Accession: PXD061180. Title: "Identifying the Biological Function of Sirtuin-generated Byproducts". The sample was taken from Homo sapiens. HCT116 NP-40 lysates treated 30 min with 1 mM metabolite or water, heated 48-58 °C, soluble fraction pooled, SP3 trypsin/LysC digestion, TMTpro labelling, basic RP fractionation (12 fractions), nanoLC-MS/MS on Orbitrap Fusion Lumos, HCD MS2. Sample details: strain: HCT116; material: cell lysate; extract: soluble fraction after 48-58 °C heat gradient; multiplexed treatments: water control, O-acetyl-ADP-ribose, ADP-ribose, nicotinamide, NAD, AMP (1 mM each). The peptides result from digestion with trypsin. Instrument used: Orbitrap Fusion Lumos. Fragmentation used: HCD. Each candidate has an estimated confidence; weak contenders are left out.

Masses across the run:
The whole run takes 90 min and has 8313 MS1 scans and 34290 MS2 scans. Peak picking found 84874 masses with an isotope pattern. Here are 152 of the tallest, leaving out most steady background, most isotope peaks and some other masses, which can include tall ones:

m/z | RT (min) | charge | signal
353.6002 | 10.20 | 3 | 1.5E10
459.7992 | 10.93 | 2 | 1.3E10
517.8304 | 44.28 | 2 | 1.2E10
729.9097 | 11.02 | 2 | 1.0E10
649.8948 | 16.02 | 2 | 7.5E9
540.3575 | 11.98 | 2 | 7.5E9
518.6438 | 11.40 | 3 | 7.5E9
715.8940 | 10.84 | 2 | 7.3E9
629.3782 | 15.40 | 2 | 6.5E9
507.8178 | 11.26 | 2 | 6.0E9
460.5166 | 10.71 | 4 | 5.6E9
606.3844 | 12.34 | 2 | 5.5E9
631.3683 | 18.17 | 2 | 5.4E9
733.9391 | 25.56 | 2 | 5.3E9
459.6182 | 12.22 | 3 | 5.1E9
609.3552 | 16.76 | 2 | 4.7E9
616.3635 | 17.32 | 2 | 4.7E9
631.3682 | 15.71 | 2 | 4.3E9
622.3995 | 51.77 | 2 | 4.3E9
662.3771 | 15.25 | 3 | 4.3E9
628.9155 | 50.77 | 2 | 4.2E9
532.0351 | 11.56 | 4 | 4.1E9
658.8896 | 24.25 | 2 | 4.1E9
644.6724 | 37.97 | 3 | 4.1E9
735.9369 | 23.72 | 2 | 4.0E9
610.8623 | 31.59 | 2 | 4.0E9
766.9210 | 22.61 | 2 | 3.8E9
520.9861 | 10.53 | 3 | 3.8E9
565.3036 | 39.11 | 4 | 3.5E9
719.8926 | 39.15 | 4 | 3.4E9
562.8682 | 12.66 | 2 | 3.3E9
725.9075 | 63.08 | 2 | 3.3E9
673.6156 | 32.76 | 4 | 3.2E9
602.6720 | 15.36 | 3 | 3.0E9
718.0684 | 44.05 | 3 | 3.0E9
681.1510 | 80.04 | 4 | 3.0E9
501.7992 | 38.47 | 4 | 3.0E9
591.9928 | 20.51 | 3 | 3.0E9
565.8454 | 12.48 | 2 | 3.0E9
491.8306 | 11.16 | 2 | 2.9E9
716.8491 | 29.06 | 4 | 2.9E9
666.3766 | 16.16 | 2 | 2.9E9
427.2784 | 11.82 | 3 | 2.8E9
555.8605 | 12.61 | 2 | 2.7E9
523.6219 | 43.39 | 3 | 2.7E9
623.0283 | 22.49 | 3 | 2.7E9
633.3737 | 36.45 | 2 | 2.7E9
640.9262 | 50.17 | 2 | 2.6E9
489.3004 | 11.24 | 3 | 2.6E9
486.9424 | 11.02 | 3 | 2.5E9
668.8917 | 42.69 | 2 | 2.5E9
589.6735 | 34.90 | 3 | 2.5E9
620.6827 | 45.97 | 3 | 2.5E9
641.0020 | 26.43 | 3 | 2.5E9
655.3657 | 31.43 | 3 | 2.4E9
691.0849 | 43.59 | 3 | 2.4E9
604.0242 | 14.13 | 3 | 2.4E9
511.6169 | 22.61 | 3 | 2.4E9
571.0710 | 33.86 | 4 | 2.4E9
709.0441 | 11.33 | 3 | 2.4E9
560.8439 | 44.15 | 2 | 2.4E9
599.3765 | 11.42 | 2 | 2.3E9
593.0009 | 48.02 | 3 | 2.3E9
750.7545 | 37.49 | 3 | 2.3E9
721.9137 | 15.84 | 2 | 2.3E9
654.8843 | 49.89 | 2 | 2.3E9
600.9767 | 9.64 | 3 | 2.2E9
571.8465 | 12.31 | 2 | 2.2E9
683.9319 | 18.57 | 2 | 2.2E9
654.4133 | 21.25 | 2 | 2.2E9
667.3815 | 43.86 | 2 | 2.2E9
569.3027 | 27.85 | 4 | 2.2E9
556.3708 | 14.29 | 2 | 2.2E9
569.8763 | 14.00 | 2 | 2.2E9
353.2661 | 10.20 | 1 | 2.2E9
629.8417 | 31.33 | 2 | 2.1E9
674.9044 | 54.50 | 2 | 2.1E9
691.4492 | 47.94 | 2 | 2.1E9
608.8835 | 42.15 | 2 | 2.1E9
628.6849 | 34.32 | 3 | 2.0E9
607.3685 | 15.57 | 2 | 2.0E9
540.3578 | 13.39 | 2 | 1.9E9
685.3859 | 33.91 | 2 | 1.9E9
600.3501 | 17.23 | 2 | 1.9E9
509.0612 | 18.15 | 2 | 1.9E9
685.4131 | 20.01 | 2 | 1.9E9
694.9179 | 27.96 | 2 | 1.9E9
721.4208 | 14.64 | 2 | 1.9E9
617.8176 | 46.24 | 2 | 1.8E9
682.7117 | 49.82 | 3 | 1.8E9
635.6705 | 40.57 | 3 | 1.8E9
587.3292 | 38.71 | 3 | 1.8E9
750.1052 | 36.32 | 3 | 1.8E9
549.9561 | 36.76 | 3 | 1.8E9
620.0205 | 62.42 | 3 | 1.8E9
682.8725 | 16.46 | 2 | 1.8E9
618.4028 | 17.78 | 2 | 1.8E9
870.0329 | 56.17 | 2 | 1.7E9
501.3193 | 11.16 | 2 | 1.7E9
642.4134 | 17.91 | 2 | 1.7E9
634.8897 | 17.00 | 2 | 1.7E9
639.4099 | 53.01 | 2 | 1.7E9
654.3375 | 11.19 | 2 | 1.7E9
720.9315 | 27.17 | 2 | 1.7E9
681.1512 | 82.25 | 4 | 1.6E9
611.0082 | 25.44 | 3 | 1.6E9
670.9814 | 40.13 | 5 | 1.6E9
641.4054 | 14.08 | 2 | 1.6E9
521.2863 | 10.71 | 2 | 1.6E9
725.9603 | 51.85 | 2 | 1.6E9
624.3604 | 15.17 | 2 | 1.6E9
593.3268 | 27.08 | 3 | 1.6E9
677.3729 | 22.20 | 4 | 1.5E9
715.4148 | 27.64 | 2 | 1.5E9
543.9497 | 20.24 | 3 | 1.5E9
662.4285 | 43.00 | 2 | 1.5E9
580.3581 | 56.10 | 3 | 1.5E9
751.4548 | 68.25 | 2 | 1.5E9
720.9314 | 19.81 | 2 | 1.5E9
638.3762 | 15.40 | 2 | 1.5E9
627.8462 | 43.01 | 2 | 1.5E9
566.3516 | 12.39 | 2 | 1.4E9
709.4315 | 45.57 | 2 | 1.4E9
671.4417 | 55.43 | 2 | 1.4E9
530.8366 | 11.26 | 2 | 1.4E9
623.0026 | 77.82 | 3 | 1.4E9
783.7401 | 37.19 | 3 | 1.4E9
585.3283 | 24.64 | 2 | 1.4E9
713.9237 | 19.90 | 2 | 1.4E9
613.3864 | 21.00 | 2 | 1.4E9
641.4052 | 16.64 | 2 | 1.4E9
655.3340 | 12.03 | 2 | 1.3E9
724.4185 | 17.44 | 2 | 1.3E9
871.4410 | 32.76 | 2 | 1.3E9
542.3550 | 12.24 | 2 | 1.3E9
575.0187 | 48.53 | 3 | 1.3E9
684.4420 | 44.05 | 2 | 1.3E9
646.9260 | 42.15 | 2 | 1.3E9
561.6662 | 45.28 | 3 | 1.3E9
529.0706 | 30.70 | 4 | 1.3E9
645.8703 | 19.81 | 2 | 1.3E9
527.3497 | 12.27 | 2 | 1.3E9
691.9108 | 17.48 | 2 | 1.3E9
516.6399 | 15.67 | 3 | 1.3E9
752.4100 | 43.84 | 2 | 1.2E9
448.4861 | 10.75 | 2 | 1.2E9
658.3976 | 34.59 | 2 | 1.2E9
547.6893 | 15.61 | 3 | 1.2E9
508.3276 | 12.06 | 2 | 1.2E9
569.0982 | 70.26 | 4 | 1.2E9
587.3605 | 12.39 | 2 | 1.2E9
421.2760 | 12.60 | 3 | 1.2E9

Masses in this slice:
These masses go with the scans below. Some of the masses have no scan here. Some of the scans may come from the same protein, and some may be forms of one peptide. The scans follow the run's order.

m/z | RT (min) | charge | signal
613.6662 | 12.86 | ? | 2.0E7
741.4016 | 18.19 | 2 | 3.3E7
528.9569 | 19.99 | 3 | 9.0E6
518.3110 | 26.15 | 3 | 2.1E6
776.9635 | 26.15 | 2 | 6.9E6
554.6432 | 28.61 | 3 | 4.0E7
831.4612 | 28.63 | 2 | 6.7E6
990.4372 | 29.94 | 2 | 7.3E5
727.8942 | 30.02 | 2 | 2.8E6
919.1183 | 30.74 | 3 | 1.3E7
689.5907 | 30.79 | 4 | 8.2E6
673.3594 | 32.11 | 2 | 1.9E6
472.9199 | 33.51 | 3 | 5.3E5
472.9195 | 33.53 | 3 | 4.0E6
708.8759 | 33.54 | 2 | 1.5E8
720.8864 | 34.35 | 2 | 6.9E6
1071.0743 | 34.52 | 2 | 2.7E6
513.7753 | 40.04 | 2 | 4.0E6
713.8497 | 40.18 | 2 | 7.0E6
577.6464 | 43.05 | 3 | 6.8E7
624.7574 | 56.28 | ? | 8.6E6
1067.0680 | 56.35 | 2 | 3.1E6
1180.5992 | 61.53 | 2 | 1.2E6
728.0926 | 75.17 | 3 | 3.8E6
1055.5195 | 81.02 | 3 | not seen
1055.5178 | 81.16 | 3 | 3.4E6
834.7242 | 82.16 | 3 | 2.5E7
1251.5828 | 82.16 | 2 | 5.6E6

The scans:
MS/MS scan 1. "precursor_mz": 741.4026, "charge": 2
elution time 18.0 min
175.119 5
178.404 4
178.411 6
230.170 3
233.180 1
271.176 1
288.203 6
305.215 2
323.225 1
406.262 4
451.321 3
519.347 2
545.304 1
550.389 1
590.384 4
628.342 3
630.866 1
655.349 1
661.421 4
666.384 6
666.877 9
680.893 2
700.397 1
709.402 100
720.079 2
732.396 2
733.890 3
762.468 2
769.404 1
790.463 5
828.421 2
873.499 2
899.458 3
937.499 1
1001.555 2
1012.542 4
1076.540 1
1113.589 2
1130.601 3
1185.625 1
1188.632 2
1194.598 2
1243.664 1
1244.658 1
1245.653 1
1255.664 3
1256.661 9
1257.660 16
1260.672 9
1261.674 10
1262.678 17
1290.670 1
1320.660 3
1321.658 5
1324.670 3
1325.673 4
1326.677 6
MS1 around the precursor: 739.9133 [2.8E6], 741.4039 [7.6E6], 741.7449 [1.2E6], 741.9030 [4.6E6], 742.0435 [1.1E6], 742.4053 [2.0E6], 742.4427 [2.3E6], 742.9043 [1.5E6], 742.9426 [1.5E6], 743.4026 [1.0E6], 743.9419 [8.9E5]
Best match: (tmtpro)-TLAAEM(ox)QELR
Probability: 90%
Annotated peaks: y1 175.119, y2-NH3 271.176, y2 288.203, cleaved tag 305.215, b1 406.262, b2 519.347, y4 545.304, b3 590.384, y5-CH4SO 628.342, b4 661.421, precursor-CH4SO²⁺ 709.402, precursor-H2O²⁺ 732.396, a5 762.468, b5 790.463, y7-CH4SO 828.421, b6-CH4SO 873.499, y8-CH4SO 899.458, b6 937.499, b7-CH4SO 1001.555, y9-CH4SO 1012.542, y9 1076.540, b8-CH4SO 1130.601, b8 1194.598

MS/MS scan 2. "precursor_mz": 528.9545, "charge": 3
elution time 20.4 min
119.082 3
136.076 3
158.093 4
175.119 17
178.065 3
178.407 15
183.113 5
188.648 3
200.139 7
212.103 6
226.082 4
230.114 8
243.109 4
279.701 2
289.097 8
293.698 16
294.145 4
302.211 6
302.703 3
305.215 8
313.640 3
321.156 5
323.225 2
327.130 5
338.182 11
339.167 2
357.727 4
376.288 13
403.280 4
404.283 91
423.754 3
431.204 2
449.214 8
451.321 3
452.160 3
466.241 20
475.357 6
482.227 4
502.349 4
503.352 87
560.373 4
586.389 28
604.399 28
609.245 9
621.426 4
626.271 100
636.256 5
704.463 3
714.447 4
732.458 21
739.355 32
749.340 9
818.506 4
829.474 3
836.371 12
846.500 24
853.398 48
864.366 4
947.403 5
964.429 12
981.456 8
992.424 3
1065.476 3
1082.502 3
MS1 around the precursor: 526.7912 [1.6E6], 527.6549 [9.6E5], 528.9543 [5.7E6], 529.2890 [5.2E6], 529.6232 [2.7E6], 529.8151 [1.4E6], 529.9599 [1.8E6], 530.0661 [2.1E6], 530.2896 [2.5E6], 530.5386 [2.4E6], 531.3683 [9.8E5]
Best match: (tmtpro)-VVTQNIC(cam)QYR
Probability: 99%
Annotated peaks: imm(Y) 136.076, y1-NH3 158.093, y1 175.119, internal TQ-H2O 212.103, internal TQ 230.114, internal QN 243.109, internal C(cam)Q 289.097, cleaved tag 305.215, y4²⁺ 313.640, y2-NH3 321.156, y2 338.182, a1 376.288, b1 404.283, y3-NH3 449.214, internal C(cam)QY 452.160, y3 466.241, a2 475.357, b2 503.352, b3-H2O 586.389, b3 604.399, y4-NH3 609.245, y4 626.271, a4 704.463, b4-H2O 714.447, b4 732.458, y5 739.355, a5 818.506, b5-NH3 829.474, y6-NH3 836.371, b5 846.500, y6 853.398, y7-NH3 964.429, y7 981.456, y8-NH3 1065.476, y8 1082.502

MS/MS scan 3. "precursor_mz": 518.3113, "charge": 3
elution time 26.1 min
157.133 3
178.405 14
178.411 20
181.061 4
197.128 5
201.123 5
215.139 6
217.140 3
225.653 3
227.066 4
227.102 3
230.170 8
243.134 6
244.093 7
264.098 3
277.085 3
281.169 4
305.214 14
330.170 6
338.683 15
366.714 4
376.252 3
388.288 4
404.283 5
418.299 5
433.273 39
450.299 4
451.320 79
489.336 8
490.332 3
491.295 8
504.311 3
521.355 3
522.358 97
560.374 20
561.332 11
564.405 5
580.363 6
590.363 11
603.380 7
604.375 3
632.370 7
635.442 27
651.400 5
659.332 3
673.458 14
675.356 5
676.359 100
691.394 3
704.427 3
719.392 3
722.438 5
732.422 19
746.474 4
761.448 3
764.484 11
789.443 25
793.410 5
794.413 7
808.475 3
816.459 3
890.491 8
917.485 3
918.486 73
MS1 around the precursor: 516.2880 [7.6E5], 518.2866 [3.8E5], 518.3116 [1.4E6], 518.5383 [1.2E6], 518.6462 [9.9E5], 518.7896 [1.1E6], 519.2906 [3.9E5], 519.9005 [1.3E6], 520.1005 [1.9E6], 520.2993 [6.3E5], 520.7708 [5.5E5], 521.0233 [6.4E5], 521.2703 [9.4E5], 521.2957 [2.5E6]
Best match: (tmtpro)-QQDLEIAK(tmtpro)
Probability: 99%
Annotated peaks: internal LE-CO 215.139, internal LE 243.134, internal QD 244.093, cleaved tag 305.214, b1 433.273, y1 451.320, y2 522.358, b2 561.332, y3 635.442, b3-NH3 659.332, b3 676.359, y4-H2O 746.474, a4 761.448, y4 764.484, b4 789.443, a5 890.491, b5 918.486

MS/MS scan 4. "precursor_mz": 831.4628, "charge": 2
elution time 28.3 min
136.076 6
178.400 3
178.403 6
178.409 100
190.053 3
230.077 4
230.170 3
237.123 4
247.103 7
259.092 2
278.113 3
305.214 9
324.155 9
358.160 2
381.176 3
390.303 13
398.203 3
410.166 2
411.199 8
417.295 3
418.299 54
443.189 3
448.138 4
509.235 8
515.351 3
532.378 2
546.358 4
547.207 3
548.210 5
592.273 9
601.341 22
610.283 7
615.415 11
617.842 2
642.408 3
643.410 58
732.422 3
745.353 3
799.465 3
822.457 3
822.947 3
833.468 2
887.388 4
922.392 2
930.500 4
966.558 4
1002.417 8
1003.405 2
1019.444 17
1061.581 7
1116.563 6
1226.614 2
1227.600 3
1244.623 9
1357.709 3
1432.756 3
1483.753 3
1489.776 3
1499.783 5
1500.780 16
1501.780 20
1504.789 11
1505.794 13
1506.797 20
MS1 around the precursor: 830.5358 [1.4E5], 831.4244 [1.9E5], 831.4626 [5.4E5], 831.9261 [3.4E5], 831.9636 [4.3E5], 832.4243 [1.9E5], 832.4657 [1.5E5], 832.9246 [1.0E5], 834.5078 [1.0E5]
Best match: (tmtpro)-LQGETLDQQLGR
Probability: 90%
Annotated peaks: cleaved tag 305.214, a1 390.303, b1 418.299, b2 546.358, y5 601.341, b4 732.422, precursor-H2O²⁺ 822.457, precursor-NH3²⁺ 822.947, b5 833.468, y8 930.500, b7 1061.581, y10 1116.563, y11-H2O 1226.614, y11-NH3 1227.600, y11 1244.623

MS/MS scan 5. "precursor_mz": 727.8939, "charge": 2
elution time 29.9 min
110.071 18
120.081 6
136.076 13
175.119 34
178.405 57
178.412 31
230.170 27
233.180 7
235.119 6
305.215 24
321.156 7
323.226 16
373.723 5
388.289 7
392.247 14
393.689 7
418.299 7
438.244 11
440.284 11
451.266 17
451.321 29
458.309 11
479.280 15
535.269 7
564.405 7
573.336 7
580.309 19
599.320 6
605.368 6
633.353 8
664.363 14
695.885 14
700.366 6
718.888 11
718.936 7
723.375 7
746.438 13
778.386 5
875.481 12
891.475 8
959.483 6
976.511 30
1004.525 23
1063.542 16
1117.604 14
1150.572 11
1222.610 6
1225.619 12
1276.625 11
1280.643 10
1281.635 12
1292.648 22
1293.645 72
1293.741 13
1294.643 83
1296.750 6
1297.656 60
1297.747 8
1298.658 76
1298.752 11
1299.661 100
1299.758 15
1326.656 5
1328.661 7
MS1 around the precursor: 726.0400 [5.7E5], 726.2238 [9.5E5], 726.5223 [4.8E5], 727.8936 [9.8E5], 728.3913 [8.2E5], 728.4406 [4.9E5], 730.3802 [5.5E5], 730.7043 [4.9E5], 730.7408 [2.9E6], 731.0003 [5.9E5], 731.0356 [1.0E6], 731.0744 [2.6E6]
Best match: (tmtpro)-SSPGLEELYR
Probability: 99%
Annotated peaks: imm(Y) 136.076, y1 175.119, cleaved tag 305.215, y2-NH3 321.156, b1 392.247, y3 451.266, b2 479.280, y4 580.309, b4 633.353, precursor-H2O²⁺ 718.888, b5 746.438, b6 875.481, y8-NH3 959.483, y8 976.511, b7 1004.525, y9 1063.542, b8 1117.604

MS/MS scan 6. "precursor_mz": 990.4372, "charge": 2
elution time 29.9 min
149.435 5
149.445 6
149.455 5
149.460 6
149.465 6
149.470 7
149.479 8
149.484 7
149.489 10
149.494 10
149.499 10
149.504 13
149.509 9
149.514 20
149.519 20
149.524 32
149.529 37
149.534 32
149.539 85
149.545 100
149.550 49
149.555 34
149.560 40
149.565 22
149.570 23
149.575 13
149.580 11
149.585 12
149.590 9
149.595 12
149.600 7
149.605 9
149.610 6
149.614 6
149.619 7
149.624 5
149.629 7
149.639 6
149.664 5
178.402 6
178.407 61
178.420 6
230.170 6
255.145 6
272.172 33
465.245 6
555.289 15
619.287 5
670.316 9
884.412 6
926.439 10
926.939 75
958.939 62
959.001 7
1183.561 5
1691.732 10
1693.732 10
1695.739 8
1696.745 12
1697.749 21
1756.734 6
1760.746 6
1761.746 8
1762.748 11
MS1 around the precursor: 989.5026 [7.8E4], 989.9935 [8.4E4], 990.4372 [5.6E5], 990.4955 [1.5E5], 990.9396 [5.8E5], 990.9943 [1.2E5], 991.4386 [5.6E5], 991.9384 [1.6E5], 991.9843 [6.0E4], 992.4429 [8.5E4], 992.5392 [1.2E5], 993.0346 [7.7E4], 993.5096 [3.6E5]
Best match: (tmtpro)-C(cam)C(cam)M(ox)LFVDDM(ox)AEPR
Probability: 90%
Annotated peaks: y2-NH3 255.145, y2 272.172, b1 465.245, y5-CH4SO 555.289, y5 619.287, y6-CH4SO 670.316, y8-CH4SO 884.412

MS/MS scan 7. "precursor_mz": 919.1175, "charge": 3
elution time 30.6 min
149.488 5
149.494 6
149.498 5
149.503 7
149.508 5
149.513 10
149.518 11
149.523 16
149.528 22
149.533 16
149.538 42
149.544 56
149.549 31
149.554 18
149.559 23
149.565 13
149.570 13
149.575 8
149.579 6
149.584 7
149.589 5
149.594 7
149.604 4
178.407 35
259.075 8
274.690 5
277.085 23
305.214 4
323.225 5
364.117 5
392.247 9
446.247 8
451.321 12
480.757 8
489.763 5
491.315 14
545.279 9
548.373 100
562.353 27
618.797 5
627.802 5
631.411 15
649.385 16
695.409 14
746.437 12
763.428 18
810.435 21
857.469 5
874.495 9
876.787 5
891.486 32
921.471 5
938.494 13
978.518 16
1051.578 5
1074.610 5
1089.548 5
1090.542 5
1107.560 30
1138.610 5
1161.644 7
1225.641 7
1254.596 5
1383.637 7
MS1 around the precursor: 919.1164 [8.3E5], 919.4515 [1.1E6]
Best match: (tmtpro)-SVASNQSEM(ox)EFSSLQDM(ox)PK(tmtpro)
Probability: 99%
Annotated peaks: internal EM(ox)-H2O 259.075, y2²⁺ 274.690, internal EM(ox) 277.085, cleaved tag 305.214, internal SEM(ox) 364.117, b1 392.247, y1 451.321, b2 491.315, y2 548.373, b3 562.353, y3-CH4SO 631.411, b4 649.385, y3 695.409, y4-CH4SO 746.437, b5 763.428, y4 810.435, y5-CH4SO 874.495, b6 891.486, y5-NH3 921.471, y5 938.494, b7 978.518, y6 1051.578, y7-CH4SO 1074.610, b8-H2O 1089.548, b8-NH3 1090.542, b8 1107.560, y7 1138.610, y8-CH4SO 1161.644, y8 1225.641, b9 1254.596, b10 1383.637

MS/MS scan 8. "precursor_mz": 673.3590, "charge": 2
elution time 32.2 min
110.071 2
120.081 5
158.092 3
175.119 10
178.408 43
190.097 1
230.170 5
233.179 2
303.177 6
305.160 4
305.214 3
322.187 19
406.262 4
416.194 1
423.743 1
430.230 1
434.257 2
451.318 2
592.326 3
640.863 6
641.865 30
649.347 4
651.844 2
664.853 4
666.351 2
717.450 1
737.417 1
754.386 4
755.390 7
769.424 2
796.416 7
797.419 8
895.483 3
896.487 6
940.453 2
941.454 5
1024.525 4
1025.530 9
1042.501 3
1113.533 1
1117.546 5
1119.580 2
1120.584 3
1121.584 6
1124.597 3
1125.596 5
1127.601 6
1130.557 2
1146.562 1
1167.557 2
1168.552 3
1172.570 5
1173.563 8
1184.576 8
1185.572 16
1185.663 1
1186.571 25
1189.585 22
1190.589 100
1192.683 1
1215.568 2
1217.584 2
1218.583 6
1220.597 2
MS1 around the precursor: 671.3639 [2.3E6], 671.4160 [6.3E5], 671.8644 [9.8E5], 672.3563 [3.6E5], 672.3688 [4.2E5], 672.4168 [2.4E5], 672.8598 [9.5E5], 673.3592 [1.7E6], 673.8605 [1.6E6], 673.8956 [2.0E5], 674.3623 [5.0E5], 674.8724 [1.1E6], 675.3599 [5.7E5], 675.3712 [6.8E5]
Best match: (tmtpro)-TGEGFVEFR
Probability: 99%
Annotated peaks: imm(F) 120.081, y1-NH3 158.092, y1 175.119, y2-NH3 305.160, cleaved tag 305.214, y2 322.187, b1 406.262, b3 592.326, b4 649.347, y6 754.386, b5 796.416, b6 895.483, y8 940.453, b7 1024.525

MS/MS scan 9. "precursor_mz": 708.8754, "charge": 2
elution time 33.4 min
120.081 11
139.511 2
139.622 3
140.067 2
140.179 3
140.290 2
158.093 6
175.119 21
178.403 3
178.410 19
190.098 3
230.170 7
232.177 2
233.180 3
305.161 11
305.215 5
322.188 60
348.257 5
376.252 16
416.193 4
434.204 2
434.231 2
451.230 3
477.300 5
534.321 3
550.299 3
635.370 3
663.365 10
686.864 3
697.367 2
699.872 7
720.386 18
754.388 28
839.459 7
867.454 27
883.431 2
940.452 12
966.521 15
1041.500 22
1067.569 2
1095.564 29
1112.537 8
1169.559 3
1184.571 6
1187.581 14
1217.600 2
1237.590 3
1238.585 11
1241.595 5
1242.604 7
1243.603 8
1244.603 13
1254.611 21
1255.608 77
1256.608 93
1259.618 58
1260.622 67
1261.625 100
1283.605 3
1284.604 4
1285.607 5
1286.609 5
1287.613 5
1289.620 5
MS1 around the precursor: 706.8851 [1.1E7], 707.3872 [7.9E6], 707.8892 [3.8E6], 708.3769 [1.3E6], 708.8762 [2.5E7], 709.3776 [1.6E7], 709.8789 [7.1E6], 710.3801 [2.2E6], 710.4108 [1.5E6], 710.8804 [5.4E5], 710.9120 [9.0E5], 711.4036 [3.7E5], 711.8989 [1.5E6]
Relative to scan 8, this peptide measures about 71.03 Da heavier. Shared peaks include that scan's y1, y2, y6 and y8. Moved by the same mass: scan 8's b1 to 477.300 (b2 here), b3 to 663.365 (b4 here), b4 to 720.386 (b5 here), b5 to 867.454 (b6 here), b6 to 966.521 (b7 here).
Best match: (tmtpro)-ATGEGFVEFR
Probability: 99%
Annotated peaks: imm(F) 120.081, y1-NH3 158.093, y1 175.119, y2-NH3 305.161, cleaved tag 305.215, y2 322.188, a1 348.257, b1 376.252, y3-NH3 434.204, y3 451.230, b2 477.300, b3 534.321, y4 550.299, a4 635.370, b4 663.365, y5 697.367, precursor-H2O²⁺ 699.872, b5 720.386, y6 754.388, a6 839.459, b6 867.454, y7 883.431, y8 940.452, b7 966.521, y9 1041.500, a8 1067.569, b8 1095.564

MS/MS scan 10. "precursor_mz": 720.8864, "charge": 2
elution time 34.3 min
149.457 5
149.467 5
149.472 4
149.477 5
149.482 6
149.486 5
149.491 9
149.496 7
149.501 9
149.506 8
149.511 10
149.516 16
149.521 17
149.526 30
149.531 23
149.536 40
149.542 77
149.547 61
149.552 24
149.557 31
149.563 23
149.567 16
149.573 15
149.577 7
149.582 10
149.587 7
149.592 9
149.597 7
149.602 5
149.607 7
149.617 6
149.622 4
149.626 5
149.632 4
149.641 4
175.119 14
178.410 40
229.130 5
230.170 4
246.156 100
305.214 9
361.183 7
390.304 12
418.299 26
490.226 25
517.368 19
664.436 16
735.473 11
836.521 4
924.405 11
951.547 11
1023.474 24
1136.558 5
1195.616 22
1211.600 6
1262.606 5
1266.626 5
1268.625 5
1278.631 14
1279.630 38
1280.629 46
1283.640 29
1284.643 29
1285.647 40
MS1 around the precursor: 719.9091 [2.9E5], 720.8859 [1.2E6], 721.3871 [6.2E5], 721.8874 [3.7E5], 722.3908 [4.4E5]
Best match: (tmtpro)-IVFATDEDAR
Probability: 99%
Annotated peaks: y1 175.119, y2-NH3 229.130, y2 246.156, cleaved tag 305.214, y3 361.183, a1 390.304, b1 418.299, y4 490.226, b2 517.368, b3 664.436, b4 735.473, b5 836.521, y8 924.405, b6 951.547, y9 1023.474, b8 1195.616

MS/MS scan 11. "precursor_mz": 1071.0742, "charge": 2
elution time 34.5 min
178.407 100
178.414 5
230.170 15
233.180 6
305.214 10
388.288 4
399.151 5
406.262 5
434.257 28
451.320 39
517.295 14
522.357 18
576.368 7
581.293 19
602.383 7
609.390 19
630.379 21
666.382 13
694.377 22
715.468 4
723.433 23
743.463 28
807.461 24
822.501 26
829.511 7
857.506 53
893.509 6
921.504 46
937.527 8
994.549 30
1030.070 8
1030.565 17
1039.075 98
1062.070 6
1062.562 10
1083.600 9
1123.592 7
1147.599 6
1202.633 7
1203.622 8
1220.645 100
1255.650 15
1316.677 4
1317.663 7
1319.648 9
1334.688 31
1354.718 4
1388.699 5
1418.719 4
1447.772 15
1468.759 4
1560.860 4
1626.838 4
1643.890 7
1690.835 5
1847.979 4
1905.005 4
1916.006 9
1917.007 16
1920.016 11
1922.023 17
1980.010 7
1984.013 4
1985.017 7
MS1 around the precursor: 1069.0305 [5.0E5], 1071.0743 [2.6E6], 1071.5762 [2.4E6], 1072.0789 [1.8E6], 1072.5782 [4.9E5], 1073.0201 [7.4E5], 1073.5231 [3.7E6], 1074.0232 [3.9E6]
Best match: (tmtpro)-EM(ox)ILNPEGDVNSAK(tmtpro)
Probability: 99%
Annotated peaks: cleaved tag 305.214, internal PEGD 399.151, a1 406.262, b1 434.257, y1 451.320, b2-CH4SO 517.295, y2 522.357, b2 581.293, y3 609.390, b3-CH4SO 630.379, a3 666.382, b3 694.377, y4 723.433, b4-CH4SO 743.463, b4 807.461, y5 822.501, b5-CH4SO 857.506, a5 893.509, b5 921.504, y6 937.527, y7 994.549, precursor-CH4SO²⁺ 1039.075, precursor-H2O²⁺ 1062.070, precursor-NH3²⁺ 1062.562, b7-CH4SO 1083.600, y8 1123.592, b7 1147.599, y9-H2O 1202.633, y9-NH3 1203.622, y9 1220.645, b9-CH4SO 1255.650, y10-H2O 1316.677, y10-NH3 1317.663, b9 1319.648, y10 1334.688, b10-CH4SO 1354.718, b10 1418.719, y11 1447.772, b11-CH4SO 1468.759, y12 1560.860, b13-CH4SO 1626.838, y13-CH4SO 1643.890, b13 1690.835

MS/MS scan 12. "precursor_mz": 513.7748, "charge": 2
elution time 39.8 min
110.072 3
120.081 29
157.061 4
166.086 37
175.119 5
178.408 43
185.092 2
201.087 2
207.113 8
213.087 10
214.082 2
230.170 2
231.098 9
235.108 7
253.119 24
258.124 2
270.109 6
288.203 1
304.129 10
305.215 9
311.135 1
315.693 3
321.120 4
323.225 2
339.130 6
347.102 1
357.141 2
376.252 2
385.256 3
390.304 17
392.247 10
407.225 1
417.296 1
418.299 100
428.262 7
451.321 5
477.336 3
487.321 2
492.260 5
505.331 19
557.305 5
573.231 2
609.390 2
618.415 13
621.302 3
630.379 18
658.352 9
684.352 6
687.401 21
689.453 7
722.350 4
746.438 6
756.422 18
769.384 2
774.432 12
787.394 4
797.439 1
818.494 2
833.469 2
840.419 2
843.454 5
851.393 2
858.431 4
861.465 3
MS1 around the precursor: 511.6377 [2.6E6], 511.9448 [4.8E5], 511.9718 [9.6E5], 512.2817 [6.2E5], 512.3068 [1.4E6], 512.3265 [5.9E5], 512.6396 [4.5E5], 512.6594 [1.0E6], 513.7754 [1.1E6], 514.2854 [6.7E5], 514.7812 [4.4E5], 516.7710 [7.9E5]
Best match: (tmtpro)-LPDGSSF
Probability: 95%
Annotated peaks: imm(F) 120.081, y1 166.086, internal PD-CO 185.092, internal PD 213.087, y2-H2O 235.108, y2 253.119, internal PDG 270.109, cleaved tag 305.215, internal PDGS 357.141, a1 390.304, b1 418.299, b3 630.379, b4 687.401, a5 746.438, b5-H2O 756.422, b5 774.432, a6 833.469, b6-H2O 843.454, b6 861.465

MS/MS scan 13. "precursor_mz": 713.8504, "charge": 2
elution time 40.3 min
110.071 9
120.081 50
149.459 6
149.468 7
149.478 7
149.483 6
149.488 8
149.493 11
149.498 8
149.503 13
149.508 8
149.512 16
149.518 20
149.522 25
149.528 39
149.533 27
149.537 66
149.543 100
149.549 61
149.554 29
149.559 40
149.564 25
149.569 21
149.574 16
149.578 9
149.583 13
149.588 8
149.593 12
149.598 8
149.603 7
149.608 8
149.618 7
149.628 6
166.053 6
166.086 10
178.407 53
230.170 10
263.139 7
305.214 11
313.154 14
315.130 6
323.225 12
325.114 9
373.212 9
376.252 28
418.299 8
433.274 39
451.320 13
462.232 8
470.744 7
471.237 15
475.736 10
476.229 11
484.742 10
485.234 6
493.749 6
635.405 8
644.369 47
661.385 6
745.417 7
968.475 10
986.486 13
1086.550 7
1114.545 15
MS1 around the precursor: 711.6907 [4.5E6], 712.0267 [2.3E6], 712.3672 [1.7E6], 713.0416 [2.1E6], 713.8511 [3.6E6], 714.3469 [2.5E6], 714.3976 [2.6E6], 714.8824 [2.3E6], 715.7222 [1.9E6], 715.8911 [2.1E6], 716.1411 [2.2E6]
Best match: unknown

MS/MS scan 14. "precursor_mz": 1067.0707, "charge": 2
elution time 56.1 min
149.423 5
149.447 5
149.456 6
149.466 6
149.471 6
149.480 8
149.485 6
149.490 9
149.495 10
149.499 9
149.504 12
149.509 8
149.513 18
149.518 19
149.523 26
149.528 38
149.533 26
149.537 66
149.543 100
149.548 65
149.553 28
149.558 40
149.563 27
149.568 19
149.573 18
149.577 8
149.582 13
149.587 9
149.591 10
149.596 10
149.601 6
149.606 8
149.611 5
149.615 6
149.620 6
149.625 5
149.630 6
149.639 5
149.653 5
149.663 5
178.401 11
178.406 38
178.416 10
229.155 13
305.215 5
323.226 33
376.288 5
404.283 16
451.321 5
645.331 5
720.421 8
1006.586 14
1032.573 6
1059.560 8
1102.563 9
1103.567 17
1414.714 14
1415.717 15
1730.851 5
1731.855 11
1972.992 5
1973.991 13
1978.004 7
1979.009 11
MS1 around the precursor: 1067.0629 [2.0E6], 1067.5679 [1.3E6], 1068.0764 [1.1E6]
Best match: (tmtpro)-VTTNPVDLWSAPSSQAR
Probability: 90%
Annotated peaks: cleaved tag 305.215, a1 376.288, b1 404.283, y6 645.331, b4 720.421, y10 1102.563

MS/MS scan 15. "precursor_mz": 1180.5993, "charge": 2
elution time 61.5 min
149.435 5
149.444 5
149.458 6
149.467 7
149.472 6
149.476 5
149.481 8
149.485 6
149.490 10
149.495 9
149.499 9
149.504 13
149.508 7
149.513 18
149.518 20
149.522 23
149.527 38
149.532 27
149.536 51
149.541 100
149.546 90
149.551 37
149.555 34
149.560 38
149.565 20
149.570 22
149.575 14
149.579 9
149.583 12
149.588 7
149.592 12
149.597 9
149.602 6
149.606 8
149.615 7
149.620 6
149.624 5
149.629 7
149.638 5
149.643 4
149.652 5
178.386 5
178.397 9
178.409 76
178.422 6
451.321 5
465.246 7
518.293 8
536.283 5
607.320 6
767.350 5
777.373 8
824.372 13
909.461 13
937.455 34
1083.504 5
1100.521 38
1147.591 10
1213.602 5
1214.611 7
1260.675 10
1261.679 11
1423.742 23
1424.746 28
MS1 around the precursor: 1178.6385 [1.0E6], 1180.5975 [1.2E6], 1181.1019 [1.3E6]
Best match: (tmtpro)-C(cam)AAC(cam)GLPILPPEGSDETIR
Probability: 99%
Annotated peaks: b1 465.246, y4 518.293, b2 536.283, b3 607.320, b4 767.350, y7 777.373, b5 824.372, a6 909.461, b6 937.455, y10-NH3 1083.504, y10 1100.521, b8 1147.591, y11 1213.602, b9 1260.675, b9 M+1 1261.679, y13 1423.742, y13 M+1 1424.746

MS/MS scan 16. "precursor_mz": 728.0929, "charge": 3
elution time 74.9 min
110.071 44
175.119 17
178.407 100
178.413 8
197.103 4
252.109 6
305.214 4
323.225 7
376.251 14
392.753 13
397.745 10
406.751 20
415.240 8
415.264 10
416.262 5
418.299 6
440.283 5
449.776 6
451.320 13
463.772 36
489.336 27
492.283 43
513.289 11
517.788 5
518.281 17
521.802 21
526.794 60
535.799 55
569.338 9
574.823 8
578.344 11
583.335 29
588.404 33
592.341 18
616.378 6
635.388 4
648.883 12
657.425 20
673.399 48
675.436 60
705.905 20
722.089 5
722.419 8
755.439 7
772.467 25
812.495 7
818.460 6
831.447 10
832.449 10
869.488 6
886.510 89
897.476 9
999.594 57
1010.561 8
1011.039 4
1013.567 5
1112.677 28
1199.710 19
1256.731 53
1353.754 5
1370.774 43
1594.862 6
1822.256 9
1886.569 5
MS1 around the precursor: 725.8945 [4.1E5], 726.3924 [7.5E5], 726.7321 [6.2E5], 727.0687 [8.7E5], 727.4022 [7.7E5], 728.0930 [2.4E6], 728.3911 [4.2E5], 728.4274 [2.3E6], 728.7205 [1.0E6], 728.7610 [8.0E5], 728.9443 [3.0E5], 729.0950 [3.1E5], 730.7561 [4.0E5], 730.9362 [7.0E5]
Best match: (tmtpro)-ALVSHNGSLINVGSLLQR
Probability: 99%
Annotated peaks: imm(H) 110.071, y1 175.119, internal HN 252.109, cleaved tag 305.214, b1 376.251, b5-H2O²⁺ 397.745, b5²⁺ 406.751, y3 416.262, b6²⁺ 463.772, b2 489.336, b7²⁺ 492.283, b8-H2O²⁺ 526.794, b8²⁺ 535.799, b9-H2O²⁺ 583.335, b3 588.404, b9²⁺ 592.341, y5 616.378, b10²⁺ 648.883, b4-H2O 657.425, y6 673.399, b4 675.436, b11²⁺ 705.905, precursor-H2O³⁺ 722.089, precursor-NH3³⁺ 722.419, b12²⁺ 755.439, y7 772.467, b5 812.495, b14-H2O²⁺ 818.460, y8-NH3 869.488, y8 886.510, y9 999.594, y10 1112.677, y11 1199.710, y12 1256.731, y13-NH3 1353.754, y13 1370.774, y15 1594.862

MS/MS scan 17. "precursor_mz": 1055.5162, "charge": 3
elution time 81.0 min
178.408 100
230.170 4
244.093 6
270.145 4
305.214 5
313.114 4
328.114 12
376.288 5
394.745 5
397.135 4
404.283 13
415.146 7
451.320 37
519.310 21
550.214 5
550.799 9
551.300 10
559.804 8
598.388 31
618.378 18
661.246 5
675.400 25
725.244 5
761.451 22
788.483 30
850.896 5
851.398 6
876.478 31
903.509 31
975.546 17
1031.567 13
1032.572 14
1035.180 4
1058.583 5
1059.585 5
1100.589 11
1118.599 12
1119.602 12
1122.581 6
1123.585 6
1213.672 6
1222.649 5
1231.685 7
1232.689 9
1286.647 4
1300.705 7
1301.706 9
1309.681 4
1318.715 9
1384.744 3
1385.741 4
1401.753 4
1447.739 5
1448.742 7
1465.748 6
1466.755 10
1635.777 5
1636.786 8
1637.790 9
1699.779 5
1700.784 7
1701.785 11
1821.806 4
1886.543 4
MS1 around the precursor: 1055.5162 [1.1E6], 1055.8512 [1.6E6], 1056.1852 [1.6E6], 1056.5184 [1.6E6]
Best match: (tmtpro)-VDIGLDQ(deam)SLSMPDDSYM(ox)VDYFK(tmtpro) via the M+1 peak
Probability: 85%
Annotated peaks: cleaved tag 305.214, internal PDD 328.114, a1 376.288, b1 404.283, internal PDDS 415.146, y1 451.320, b2 519.310, y2 598.388, internal PDDSYM(ox) 725.244, y3 761.451, y4 876.478, y5 975.546, y6-CH4SO 1058.583, y6-CH4SO M+1 1059.585, y6 1122.581, y6 M+1 1123.585, b11-NH3 1447.739, b11-NH3 M+1 1448.742, y11-CH4SO 1635.777, y11-CH4SO M+1 1636.786, y11-CH4SO M+2 1637.790, y11 1699.779, y11 M+1 1700.784, y11 M+2 1701.785

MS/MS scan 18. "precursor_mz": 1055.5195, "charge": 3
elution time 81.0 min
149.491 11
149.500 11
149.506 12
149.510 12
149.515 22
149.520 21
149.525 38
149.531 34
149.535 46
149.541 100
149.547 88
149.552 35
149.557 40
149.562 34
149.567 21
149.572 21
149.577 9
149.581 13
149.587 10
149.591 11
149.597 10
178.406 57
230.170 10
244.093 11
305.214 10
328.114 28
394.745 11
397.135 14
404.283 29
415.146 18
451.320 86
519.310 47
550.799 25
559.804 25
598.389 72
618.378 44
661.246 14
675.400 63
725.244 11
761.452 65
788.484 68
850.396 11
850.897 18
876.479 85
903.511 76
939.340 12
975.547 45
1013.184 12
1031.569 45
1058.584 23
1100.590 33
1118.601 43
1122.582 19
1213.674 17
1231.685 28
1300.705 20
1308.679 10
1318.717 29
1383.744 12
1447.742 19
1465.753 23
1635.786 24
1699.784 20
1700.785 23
Best match: (tmtpro)-VDIGLDQ(deam)SLSMPDDSYM(ox)VDYFK(tmtpro) via the M+1 peak
Probability: 75%
Could also be: (tmtpro)-VDIGLDQSLSMPDDSYM(ox)VDYFK(tmtpro) via the M+2 peak [15%]
Either deamidation, or the instrument picked a heavier isotope.
Annotated peaks for the first candidate: cleaved tag 305.214, internal PDD 328.114, b1 404.283, internal PDDS 415.146, y1 451.320, b2 519.310, y2 598.389, internal PDDSYM(ox) 725.244, y3 761.452, y11²⁺ 850.396, y11²⁺ M+1 850.897, y4 876.479, y5 975.547, y6-CH4SO 1058.584, y6 1122.582, y8-CH4SO 1308.679, b11-NH3 1447.742, y11-CH4SO 1635.786, y11 1699.784, y11 M+1 1700.785

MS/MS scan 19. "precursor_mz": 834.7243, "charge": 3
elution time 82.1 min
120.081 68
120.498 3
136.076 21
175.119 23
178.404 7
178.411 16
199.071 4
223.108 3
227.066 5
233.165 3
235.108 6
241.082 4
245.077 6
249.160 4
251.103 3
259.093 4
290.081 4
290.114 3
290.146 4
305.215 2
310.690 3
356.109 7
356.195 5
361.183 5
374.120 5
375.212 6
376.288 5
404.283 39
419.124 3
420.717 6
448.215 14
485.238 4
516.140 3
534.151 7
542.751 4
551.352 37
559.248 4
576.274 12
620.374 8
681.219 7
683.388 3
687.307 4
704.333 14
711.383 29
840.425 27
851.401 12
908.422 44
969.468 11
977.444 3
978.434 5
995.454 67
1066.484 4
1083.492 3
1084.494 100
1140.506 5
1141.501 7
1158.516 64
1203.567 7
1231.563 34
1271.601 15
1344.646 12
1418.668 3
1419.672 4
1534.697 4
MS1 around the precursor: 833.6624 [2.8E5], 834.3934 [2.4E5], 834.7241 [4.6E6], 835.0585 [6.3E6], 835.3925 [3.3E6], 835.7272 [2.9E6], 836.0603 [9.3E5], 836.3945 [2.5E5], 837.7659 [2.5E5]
Best match: (tmtpro)-VFC(cam)EEDFLYSGFQQSADR
Probability: 99%
Annotated peaks: imm(F) 120.081, imm(Y) 136.076, y1 175.119, internal YS-CO 223.108, internal ED-H2O 227.066, internal EE-H2O 241.082, internal ED 245.077, internal YS 251.103, internal EE 259.093, internal C(cam)E 290.081, y2 290.146, cleaved tag 305.215, internal EED-H2O 356.109, y3 361.183, internal EED 374.120, a1 376.288, b1 404.283, internal C(cam)EE 419.124, y4 448.215, internal C(cam)EED 534.151, b2 551.352, y5-NH3 559.248, y5 576.274, a3 683.388, y6-NH3 687.307, y6 704.333, b3 711.383, b4 840.425, y7 851.401, y8 908.422, b5 969.468, y9-H2O 977.444, y9-NH3 978.434, y9 995.454, b6-H2O 1066.484, b6 1084.494, y10-H2O 1140.506, y10-NH3 1141.501, y10 1158.516, a7 1203.567, b7 1231.563, y11 1271.601, b8 1344.646, y12 1418.668, y12 M+1 1419.672

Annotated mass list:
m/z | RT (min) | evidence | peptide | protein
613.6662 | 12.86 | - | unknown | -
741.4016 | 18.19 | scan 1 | (tmtpro)-TLAAEM(ox)QELR | CCAR2
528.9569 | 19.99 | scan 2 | (tmtpro)-VVTQNIC(cam)QYR | CCAR2
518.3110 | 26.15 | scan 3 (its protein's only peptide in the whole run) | (tmtpro)-QQDLEIAK(tmtpro) | GMIP (rests on one peptide)
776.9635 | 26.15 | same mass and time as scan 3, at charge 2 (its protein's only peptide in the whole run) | (tmtpro)-QQDLEIAK(tmtpro) | GMIP (rests on one peptide)
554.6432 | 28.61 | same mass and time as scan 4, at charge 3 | (tmtpro)-LQGETLDQQLGR | NPC1
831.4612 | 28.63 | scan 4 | (tmtpro)-LQGETLDQQLGR | NPC1
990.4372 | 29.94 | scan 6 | (tmtpro)-C(cam)C(cam)M(ox)LFVDDM(ox)AEPR | CCAR2
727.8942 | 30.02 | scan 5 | (tmtpro)-SSPGLEELYR | CCAR2
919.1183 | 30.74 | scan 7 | (tmtpro)-SVASNQSEM(ox)EFSSLQDM(ox)PK(tmtpro) | CCAR2
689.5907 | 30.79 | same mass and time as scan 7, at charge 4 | (tmtpro)-SVASNQSEM(ox)EFSSLQDM(ox)PK(tmtpro) | CCAR2
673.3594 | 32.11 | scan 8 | (tmtpro)-TGEGFVEFR | RBM12
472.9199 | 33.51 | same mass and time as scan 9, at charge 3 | (tmtpro)-ATGEGFVEFR | RBM12
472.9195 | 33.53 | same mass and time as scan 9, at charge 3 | (tmtpro)-ATGEGFVEFR | RBM12
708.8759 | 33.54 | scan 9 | (tmtpro)-ATGEGFVEFR | RBM12
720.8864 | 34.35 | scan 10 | (tmtpro)-IVFATDEDAR | RBM12
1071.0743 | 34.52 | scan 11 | (tmtpro)-EM(ox)ILNPEGDVNSAK(tmtpro) | RBM12
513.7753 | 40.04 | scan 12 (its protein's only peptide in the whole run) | (tmtpro)-LPDGSSF | UBXN4 (rests on one peptide)
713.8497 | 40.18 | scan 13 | unknown | -
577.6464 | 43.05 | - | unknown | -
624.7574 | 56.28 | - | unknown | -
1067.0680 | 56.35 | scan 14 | (tmtpro)-VTTNPVDLWSAPSSQAR | NPC1
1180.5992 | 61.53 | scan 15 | (tmtpro)-C(cam)AAC(cam)GLPILPPEGSDETIR | LIMD1
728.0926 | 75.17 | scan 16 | (tmtpro)-ALVSHNGSLINVGSLLQR | CCAR2
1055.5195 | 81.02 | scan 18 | (tmtpro)-VDIGLDQ(deam)SLSMPDDSYM(ox)VDYFK(tmtpro) via the M+1 peak (uncertain) | NPC1
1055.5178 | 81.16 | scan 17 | (tmtpro)-VDIGLDQ(deam)SLSMPDDSYM(ox)VDYFK(tmtpro) via the M+1 peak | NPC1
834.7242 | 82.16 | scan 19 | (tmtpro)-VFC(cam)EEDFLYSGFQQSADR | LIMD1
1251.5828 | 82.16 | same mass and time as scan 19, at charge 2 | (tmtpro)-VFC(cam)EEDFLYSGFQQSADR | LIMD1

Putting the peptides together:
- Scans 1, 2, 5, 6, 7 and 16: 6 peptides of Cell cycle and apoptosis regulator protein 2 (CCAR2, Q8N163). These scans cover residues 314-336, 675-693, 748-757, 801-818 and 856-865 of its 923 residues.
- Scans 4, 14, 17 and 18: 3 peptides of NPC intracellular cholesterol transporter 1 (NPC1, O15118). These scans cover residues 373-389, 715-726 and 856-877 of its 1278 residues.
- Scans 8, 9, 10 and 11: 4 peptides of RNA-binding protein 12 (RBM12, Q9NTZ6). These scans cover residues 45-54, 470-479 and 530-543 of its 932 residues.
- Scans 15 and 19: 2 peptides of LIM domain-containing protein 1 (LIMD1, Q9UGP4). These scans cover residues 519-536 and 597-615 of its 676 residues.